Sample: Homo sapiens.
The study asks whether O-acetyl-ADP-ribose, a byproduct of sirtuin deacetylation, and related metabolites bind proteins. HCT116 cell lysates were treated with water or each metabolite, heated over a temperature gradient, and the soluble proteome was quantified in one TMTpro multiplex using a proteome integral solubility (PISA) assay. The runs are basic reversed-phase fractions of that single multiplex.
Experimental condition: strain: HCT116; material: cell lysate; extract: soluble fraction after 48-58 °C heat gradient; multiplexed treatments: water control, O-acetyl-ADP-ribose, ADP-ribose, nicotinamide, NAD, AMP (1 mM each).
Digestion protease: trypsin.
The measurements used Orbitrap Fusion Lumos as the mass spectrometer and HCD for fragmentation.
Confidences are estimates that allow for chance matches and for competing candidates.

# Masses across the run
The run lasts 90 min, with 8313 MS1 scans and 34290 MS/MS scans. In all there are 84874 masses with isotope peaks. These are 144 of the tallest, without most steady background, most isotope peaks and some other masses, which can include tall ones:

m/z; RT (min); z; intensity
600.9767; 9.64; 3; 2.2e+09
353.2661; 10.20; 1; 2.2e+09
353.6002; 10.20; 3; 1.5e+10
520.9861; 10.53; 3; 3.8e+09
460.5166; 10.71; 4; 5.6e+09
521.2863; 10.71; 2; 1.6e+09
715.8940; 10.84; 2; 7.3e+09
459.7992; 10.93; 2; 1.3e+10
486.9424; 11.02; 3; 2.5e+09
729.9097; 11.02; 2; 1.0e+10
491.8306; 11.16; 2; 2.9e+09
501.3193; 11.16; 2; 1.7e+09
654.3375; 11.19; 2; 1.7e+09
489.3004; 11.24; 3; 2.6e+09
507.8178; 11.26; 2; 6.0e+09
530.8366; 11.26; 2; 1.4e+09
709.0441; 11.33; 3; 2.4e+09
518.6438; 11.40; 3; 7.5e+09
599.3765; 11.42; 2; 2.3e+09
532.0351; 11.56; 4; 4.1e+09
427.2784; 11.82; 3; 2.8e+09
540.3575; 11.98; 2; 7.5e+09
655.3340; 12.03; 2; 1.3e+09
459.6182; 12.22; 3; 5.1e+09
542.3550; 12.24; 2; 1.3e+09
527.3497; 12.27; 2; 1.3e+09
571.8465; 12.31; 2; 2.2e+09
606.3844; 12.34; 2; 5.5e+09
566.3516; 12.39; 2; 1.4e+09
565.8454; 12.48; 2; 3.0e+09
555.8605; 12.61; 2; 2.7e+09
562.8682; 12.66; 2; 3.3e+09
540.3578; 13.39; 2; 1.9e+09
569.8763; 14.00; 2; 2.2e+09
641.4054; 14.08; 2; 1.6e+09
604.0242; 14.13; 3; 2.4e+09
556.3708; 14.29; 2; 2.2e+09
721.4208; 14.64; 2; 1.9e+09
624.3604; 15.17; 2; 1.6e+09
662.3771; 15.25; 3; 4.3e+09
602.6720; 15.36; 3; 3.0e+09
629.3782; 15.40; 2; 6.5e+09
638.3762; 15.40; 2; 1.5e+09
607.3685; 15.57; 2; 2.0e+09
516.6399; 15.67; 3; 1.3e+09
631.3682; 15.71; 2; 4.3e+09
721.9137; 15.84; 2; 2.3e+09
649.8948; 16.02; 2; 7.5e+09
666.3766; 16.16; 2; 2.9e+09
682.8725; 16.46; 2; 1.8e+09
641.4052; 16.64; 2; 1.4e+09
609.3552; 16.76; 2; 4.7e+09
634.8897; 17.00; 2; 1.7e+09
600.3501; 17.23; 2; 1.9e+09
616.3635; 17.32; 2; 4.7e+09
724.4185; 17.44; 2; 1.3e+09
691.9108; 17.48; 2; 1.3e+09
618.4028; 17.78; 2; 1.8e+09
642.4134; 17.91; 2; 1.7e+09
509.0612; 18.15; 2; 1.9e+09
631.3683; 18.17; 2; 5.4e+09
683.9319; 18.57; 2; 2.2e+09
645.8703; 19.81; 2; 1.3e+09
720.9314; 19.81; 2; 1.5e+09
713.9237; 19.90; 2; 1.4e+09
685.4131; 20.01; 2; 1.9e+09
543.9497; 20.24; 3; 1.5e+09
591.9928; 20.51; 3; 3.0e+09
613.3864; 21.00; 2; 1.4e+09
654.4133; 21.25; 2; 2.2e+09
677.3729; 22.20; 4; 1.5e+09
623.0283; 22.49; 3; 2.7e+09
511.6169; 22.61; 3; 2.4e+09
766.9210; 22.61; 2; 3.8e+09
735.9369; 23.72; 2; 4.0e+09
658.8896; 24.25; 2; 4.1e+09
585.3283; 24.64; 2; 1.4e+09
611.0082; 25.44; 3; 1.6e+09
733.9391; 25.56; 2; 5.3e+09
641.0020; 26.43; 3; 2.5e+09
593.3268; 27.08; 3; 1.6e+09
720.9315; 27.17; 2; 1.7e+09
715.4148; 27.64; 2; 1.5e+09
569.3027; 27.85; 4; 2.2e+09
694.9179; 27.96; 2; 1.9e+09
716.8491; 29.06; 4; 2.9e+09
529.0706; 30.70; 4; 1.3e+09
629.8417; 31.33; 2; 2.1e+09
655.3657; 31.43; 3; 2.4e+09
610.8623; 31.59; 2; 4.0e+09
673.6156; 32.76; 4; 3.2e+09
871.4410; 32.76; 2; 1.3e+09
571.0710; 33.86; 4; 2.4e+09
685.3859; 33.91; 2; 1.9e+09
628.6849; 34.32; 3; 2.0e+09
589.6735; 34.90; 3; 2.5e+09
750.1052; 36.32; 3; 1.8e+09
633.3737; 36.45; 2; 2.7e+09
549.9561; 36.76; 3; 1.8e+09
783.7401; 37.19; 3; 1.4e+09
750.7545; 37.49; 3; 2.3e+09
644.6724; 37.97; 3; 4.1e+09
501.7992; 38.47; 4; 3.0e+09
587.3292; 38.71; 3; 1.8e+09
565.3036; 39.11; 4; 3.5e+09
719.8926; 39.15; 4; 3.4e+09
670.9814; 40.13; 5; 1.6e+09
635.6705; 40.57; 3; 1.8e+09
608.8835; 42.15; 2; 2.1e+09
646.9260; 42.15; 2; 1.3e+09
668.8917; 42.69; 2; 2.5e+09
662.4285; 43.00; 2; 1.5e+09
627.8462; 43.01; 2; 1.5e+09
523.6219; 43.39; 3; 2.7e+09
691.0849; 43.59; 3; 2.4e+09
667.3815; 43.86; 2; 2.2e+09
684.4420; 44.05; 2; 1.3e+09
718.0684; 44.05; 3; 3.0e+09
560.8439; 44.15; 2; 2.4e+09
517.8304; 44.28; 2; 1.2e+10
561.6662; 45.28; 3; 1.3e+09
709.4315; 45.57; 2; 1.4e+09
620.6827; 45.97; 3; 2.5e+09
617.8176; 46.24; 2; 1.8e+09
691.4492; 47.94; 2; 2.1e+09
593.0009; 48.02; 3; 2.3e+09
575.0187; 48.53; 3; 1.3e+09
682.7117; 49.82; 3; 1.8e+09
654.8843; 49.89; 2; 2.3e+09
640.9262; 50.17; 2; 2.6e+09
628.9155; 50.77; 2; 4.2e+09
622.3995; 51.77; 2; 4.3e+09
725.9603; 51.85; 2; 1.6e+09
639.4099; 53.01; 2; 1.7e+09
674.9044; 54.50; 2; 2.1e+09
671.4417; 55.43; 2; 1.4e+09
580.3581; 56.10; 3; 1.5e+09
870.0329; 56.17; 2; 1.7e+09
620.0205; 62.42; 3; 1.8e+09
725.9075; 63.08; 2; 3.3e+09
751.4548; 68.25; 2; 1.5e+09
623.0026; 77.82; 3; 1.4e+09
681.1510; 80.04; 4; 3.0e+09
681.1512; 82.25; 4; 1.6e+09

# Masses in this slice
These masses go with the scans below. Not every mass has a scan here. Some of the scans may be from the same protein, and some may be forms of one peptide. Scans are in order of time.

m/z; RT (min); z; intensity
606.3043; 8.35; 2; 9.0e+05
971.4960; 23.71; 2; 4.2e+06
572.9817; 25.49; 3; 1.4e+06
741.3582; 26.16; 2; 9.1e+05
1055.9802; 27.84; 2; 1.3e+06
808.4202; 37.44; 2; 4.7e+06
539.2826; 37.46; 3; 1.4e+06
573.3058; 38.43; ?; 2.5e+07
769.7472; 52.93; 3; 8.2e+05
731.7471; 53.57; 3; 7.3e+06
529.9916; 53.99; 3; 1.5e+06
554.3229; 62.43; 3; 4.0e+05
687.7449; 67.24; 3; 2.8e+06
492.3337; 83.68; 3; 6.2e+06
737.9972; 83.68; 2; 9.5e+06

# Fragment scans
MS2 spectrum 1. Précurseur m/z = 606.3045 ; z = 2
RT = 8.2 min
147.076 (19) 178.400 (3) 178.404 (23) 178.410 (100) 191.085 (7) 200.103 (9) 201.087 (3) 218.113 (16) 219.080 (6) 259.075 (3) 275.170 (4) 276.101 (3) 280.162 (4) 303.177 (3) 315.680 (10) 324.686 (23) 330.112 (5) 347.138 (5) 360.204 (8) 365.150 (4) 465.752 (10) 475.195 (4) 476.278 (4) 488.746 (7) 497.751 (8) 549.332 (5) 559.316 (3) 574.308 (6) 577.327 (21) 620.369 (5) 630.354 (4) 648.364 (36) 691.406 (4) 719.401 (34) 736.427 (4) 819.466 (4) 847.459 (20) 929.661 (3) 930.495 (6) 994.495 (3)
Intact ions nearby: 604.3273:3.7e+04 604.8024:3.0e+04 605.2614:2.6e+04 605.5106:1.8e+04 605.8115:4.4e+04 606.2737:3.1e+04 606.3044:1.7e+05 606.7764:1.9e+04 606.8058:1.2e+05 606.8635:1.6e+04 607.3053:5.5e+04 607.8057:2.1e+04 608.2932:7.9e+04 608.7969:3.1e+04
Peak identities:
y1: 147.076
y2-H2O: 200.103
y2-NH3: 201.087
y2: 218.113
y3-H2O: 347.138
y3: 365.150
y4-H2O: 475.195
b2: 476.278
a3: 549.332
b3-H2O: 559.316
precursor-CH4SO^2: 574.308
b3: 577.327
a4: 620.369
b4-H2O: 630.354
b4: 648.364
a5: 691.406
b5: 719.401
a6: 819.466
b6: 847.459
b7-CH4SO: 930.495
b7: 994.495
Assignment: (tmtpro)-GNTAAQM(ox)AQ (confidence 0.99)
From: Serpin B6 (SERPINB6, P35237)

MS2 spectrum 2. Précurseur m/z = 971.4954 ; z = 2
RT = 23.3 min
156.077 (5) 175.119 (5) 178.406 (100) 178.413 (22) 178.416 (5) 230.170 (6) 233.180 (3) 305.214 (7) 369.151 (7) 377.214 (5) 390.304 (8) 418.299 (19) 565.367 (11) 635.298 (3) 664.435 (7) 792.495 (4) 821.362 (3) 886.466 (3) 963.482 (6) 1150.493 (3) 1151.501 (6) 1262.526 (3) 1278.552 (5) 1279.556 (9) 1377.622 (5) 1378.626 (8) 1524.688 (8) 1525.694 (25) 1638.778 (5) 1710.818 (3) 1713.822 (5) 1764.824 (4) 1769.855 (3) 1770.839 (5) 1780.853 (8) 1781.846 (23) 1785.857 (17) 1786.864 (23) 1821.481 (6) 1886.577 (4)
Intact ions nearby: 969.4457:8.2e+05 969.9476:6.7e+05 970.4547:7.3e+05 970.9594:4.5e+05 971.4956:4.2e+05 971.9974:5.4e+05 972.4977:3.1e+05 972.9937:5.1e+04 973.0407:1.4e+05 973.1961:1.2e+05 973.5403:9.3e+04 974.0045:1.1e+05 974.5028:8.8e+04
Peak identities:
y1: 175.119
tag ion: 305.214
y3: 377.214
a1: 390.304
b1: 418.299
b2: 565.367
y5: 635.298
b3: 664.435
b4: 792.495
y7: 821.362
y10: 1150.493
y11: 1278.552
y12: 1377.622
y13: 1524.688
Assignment: (tmtpro)-IFVQSNQGEEETTR (confidence 0.99)
From: Thioredoxin-like protein 1 (TXNL1, O43396)

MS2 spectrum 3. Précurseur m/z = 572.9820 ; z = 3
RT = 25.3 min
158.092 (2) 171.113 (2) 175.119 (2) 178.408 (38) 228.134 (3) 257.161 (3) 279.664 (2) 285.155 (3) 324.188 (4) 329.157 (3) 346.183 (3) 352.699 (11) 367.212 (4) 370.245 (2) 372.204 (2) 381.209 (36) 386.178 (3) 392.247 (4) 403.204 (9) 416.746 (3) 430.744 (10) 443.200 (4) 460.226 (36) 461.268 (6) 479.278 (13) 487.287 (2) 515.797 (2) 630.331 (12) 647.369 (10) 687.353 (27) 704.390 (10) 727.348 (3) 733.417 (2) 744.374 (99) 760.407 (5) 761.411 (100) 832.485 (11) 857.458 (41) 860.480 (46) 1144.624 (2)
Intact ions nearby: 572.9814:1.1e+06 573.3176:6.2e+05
Peak identities:
y1-NH3: 158.092
internal-LG: 171.113
y1: 175.119
internal-LGG: 228.134
internal-AGGV: 285.155
y4-NH3: 329.157
y4: 346.183
y15^3: 381.209
y5-NH3: 386.178
b1: 392.247
y5: 403.204
y6-NH3: 443.200
y6: 460.226
b2-H2O: 461.268
b2: 479.278
y8: 630.331
b4: 647.369
y9: 687.353
b5: 704.390
y10-NH3: 727.348
a6: 733.417
y10: 744.374
b6: 761.411
a7: 832.485
y11: 857.458
b7: 860.480
b11: 1144.624
Assignment: (tmtpro)-SSPAGGVLGGGLGGGGGR (confidence 0.99)
From: Mannosyl-oligosaccharide 1,2-alpha-mannosidase IA (MAN1A1, P33908)

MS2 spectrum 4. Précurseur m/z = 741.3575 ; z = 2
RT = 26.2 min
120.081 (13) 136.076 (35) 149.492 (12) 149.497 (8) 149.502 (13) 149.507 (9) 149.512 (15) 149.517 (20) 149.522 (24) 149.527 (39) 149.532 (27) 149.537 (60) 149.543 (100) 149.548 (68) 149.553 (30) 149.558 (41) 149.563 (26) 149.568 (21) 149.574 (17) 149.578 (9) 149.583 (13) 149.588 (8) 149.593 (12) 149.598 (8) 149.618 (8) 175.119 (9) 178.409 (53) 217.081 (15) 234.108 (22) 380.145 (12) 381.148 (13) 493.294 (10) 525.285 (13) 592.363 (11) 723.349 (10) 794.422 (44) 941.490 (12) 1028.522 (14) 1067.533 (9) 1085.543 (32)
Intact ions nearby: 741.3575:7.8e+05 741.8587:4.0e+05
Peak identities:
imm F: 120.081
imm Y: 136.076
y2-NH3: 217.081
y2: 234.108
y3-NH3: 380.145
b2: 493.294
b3: 592.363
b5: 794.422
b6: 941.490
b7: 1028.522
b8-H2O: 1067.533
b8: 1085.543
Assignment: (tmtpro)-TSVSDFSGYTN (confidence 0.99)
From: Zinc finger protein 281 (ZNF281, Q9Y2X9)

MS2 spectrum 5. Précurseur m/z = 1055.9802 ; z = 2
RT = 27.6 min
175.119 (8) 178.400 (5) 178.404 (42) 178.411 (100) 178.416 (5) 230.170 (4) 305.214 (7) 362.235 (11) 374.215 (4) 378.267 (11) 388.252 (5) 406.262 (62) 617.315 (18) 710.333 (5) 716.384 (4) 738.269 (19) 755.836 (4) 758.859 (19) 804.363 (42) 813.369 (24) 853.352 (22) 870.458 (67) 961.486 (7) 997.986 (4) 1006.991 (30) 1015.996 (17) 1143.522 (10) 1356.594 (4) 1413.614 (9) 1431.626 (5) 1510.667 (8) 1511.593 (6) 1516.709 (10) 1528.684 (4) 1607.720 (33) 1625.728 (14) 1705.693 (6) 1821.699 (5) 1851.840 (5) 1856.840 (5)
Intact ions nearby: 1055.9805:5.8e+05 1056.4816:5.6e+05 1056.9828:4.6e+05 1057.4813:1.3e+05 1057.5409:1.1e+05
Peak identities:
y1: 175.119
tag ion: 305.214
y3: 374.215
a1: 378.267
b1: 406.262
y5: 617.315
y6: 716.384
y14-H3PO4^2: 755.836
y15-H3PO4^2: 804.363
y15^2: 853.352
y8: 870.458
precursor-H3PO4^2: 1006.991
b8-H3PO4: 1143.522
y12-H3PO4: 1356.594
y13-H3PO4: 1413.614
y14-H3PO4: 1510.667
y13: 1511.593
y15-H3PO4: 1607.720
y15: 1705.693
Assignment: (tmtpro)-TPPGPC(cam)C(cam)S(ph)PGVGWAQR (confidence 0.98)
From: Cytoplasmic tRNA 2-thiolation protein 2 (CTU2, Q2VPK5)

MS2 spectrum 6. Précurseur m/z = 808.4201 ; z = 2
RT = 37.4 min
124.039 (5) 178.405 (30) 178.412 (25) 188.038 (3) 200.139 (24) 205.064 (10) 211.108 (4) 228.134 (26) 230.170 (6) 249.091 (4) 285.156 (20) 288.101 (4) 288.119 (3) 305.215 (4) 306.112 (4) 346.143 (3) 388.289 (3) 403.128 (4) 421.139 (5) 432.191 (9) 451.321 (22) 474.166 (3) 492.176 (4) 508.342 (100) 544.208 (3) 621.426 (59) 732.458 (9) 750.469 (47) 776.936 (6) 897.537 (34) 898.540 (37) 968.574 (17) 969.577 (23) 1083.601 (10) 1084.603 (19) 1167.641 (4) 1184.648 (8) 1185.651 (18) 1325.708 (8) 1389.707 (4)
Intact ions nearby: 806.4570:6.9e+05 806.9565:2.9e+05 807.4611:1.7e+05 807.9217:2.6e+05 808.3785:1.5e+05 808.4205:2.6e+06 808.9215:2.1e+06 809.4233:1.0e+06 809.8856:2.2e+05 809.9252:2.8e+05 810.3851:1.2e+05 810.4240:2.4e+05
Peak identities:
a2: 200.139
internal-GM(ox): 205.064
b2-NH3: 211.108
b2: 228.134
internal-M(ox)T: 249.091
b3: 285.156
internal-GM(ox)T-H2O: 288.101
internal-TDA: 288.119
tag ion: 305.215
internal-GM(ox)T: 306.112
internal-GM(ox)TD: 421.139
b4: 432.191
y1: 451.321
y2: 508.342
y3: 621.426
y4-H2O: 732.458
y4: 750.469
y5: 897.537
y5 M+1: 898.540
y6: 968.574
y7: 1083.601
y8: 1184.648
Assignment: NLGM(ox)TDAFELGK(tmtpro) (confidence 0.99)
From: Serpin B6 (SERPINB6, P35237)

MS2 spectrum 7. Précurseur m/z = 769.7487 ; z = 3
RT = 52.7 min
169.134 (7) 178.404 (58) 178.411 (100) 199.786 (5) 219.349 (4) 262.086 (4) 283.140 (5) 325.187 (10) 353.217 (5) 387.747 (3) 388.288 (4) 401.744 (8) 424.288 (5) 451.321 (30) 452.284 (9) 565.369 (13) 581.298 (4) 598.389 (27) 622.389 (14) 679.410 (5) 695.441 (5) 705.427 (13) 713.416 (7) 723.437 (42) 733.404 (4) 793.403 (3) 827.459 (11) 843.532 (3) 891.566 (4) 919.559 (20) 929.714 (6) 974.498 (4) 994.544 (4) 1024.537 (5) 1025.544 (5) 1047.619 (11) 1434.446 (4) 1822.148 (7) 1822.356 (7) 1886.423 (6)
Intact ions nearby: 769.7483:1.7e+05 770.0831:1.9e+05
Peak identities:
internal-NM(ox): 262.086
internal-PVQ: 325.187
a1: 424.288
y1: 451.321
b1: 452.284
b2: 565.369
y2: 598.389
b3: 622.389
a4: 695.441
b4-H2O: 705.427
y3: 713.416
b4: 723.437
y4: 827.459
a6: 891.566
b6: 919.559
y5: 974.498
y6-CH4SO: 1024.537
y6-CH4SO M+1: 1025.544
b7: 1047.619
Assignment: (tmtpro)-FIGTPVQATNM(ox)NDFK(tmtpro) (confidence 0.99)
From: Thioredoxin-like protein 1 (TXNL1, O43396)

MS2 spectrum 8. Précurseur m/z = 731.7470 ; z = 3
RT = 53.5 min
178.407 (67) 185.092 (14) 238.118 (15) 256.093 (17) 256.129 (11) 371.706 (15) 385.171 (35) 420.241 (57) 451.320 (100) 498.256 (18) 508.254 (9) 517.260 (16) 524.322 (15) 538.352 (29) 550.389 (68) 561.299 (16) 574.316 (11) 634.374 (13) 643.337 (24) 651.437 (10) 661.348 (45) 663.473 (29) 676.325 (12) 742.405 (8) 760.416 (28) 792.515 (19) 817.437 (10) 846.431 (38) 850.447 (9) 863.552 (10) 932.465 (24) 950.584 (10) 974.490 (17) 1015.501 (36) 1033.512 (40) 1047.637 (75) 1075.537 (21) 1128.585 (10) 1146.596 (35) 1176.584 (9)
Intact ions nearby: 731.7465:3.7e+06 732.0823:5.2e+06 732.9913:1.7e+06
Peak identities:
internal-PS: 185.092
internal-PSA-H2O: 238.118
internal-PSA: 256.129
internal-PSAE: 385.171
b1: 420.241
y1: 451.320
internal-PSAEL: 498.256
y7^2: 524.322
y2: 550.389
b3: 574.316
b4-H2O: 643.337
b4: 661.348
y3: 663.473
b5-H2O: 742.405
b5: 760.416
y4: 792.515
b6: 817.437
y5: 863.552
b7: 932.465
y6: 950.584
b8-H2O: 1015.501
b8: 1033.512
y7: 1047.637
b9-H2O: 1128.585
b9: 1146.596
Assignment: (tmtpro)-DPGSVGDTIPSAELVK(tmtpro) (confidence 0.99)
From: Proteasome activator complex subunit 4 (PSME4, Q14997)

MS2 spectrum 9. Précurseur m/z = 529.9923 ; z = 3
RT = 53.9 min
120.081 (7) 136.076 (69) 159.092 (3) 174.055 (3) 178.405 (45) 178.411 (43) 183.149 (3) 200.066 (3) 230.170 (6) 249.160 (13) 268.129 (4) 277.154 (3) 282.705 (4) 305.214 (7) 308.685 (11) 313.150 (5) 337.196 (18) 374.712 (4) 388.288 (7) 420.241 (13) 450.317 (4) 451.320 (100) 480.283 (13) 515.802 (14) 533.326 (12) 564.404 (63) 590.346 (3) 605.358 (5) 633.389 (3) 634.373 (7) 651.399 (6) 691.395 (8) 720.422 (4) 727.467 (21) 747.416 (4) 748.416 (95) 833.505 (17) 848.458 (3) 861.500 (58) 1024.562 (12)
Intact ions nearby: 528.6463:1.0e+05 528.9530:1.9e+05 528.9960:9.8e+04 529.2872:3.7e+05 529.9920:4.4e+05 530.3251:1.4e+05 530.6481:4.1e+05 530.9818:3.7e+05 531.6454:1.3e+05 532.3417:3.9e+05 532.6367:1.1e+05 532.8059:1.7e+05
Peak identities:
imm Y: 136.076
internal-LY-CO: 249.160
internal-LY: 277.154
y2^2: 282.705
tag ion: 305.214
b1: 420.241
y1: 451.320
b2: 533.326
y2: 564.404
b3: 634.373
b4: 691.395
a5: 720.422
y3: 727.467
b5: 748.416
a6: 833.505
b6: 861.500
b7: 1024.562
Assignment: (tmtpro)-DITGGLYLK(tmtpro) (confidence 0.99)
From: General transcription factor IIH subunit 3 (GTF2H3, Q13889)

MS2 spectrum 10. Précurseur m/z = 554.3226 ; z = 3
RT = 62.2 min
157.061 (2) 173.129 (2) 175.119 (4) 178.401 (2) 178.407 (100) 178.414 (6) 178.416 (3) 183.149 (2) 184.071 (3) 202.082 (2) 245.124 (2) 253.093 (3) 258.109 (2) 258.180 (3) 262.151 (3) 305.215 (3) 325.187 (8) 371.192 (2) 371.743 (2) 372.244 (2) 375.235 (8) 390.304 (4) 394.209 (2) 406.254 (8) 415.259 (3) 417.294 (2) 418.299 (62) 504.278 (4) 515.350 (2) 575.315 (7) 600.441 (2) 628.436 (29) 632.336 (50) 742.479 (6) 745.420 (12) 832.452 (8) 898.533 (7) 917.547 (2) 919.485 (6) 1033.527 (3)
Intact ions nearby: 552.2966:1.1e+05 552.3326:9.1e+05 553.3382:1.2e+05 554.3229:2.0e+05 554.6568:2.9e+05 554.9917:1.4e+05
Peak identities:
y1: 175.119
internal-NS-H2O: 184.071
internal-NS: 202.082
y2-NH3: 245.124
internal-GAE: 258.109
y2: 262.151
tag ion: 305.215
internal-PLN: 325.187
internal-LGAE: 371.192
y3: 375.235
a1: 390.304
b1: 418.299
y4: 504.278
b2: 515.350
y5: 575.315
a3: 600.441
b3: 628.436
y6: 632.336
b4: 742.479
y7: 745.420
y8: 832.452
b6-H2O: 898.533
y9: 919.485
y10: 1033.527
Assignment: (tmtpro)-LPLNSSLGAELSR (confidence 0.99)
From: Cyclin-dependent kinase 12 (CDK12, Q9NYV4)

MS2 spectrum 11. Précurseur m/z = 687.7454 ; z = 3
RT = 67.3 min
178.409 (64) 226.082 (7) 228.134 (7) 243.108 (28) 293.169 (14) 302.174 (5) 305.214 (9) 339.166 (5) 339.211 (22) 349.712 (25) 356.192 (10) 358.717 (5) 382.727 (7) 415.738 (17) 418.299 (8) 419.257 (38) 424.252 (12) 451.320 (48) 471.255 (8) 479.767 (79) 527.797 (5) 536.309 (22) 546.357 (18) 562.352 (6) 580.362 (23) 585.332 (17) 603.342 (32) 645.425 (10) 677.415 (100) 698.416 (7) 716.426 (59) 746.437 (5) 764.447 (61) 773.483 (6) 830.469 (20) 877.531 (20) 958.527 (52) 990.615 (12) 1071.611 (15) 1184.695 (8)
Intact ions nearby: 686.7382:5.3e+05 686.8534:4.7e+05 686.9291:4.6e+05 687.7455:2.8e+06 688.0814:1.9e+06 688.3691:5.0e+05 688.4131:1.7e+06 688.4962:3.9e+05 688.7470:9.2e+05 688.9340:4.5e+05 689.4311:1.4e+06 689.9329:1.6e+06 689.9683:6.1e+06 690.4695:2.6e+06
Peak identities:
internal-IN: 228.134
internal-NQ: 243.108
tag ion: 305.214
y3^2: 339.211
internal-INQ: 356.192
y4^2: 382.727
b1: 419.257
y1: 451.320
y2-H2O: 562.352
y2: 580.362
b3-H2O: 585.332
b3: 603.342
y3: 677.415
b4-H2O: 698.416
b4: 716.426
y4-H2O: 746.437
y4: 764.447
b5: 830.469
y5: 877.531
b6: 958.527
y6: 990.615
b7: 1071.611
b8: 1184.695
Assignment: (tmtpro)-NPSINQILLSPEK(tmtpro) (confidence 0.99)
From: Proteasome activator complex subunit 4 (PSME4, Q14997)

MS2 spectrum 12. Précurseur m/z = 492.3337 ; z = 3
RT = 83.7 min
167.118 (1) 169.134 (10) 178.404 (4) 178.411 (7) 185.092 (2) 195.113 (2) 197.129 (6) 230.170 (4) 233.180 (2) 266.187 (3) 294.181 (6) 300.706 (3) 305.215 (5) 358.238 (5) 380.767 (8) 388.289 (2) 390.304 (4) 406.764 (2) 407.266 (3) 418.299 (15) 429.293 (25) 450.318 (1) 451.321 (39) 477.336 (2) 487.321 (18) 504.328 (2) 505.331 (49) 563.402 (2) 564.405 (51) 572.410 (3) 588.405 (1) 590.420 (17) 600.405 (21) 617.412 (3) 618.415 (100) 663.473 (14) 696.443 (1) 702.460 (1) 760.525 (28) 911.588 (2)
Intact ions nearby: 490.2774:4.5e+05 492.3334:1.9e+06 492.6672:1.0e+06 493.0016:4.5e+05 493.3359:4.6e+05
Peak identities:
internal-PP-CO: 167.118
internal-PV-CO: 169.134
internal-PP: 195.113
internal-PV: 197.129
internal-PPV: 294.181
tag ion: 305.215
y4^2: 380.767
a1: 390.304
internal-LPPV: 407.266
b1: 418.299
y5^2: 429.293
y1: 451.321
a2: 477.336
b2-H2O: 487.321
b2: 505.331
y2: 564.405
a3: 590.420
b3-H2O: 600.405
b3: 618.415
y3: 663.473
y4: 760.525
b6: 911.588
Assignment: (tmtpro)-ISLPPVLK(tmtpro) (confidence 0.99)
From: General transcription factor IIH subunit 3 (GTF2H3, Q13889)

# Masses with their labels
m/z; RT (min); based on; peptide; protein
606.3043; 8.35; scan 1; (tmtpro)-GNTAAQM(ox)AQ; SERPINB6
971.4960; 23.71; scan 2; (tmtpro)-IFVQSNQGEEETTR; TXNL1
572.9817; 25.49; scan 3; (tmtpro)-SSPAGGVLGGGLGGGGGR; MAN1A1
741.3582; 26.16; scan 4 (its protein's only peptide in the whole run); (tmtpro)-TSVSDFSGYTN; ZNF281 (rests on one peptide)
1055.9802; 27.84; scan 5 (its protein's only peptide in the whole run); (tmtpro)-TPPGPC(cam)C(cam)S(ph)PGVGWAQR; CTU2 (rests on one peptide)
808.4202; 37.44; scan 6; NLGM(ox)TDAFELGK(tmtpro); SERPINB6
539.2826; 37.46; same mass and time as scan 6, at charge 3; NLGM(ox)TDAFELGK(tmtpro); SERPINB6
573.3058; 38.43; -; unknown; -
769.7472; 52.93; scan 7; (tmtpro)-FIGTPVQATNM(ox)NDFK(tmtpro); TXNL1
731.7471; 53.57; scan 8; (tmtpro)-DPGSVGDTIPSAELVK(tmtpro); PSME4
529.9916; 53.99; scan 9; (tmtpro)-DITGGLYLK(tmtpro); GTF2H3
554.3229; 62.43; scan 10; (tmtpro)-LPLNSSLGAELSR; CDK12
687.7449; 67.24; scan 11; (tmtpro)-NPSINQILLSPEK(tmtpro); PSME4
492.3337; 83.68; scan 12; (tmtpro)-ISLPPVLK(tmtpro); GTF2H3
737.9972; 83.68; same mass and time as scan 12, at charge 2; (tmtpro)-ISLPPVLK(tmtpro); GTF2H3

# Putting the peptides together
- Scans 1 and 6: 2 peptides of Serpin B6 (SERPINB6, P35237). These scans cover residues 47-55 and 288-299 of its 376 residues.
- Scans 2 and 7: 2 peptides of Thioredoxin-like protein 1 (TXNL1, O43396). These scans cover residues 246-259 and 265-279 of its 289 residues.
- Scans 8 and 11: 2 peptides of Proteasome activator complex subunit 4 (PSME4, Q14997). These scans cover residues 1112-1124 and 1743-1758 of its 1843 residues.
- Scans 9 and 12: 2 peptides of General transcription factor IIH subunit 3 (GTF2H3, Q13889). These scans cover residues 208-216 and 291-298 of its 308 residues.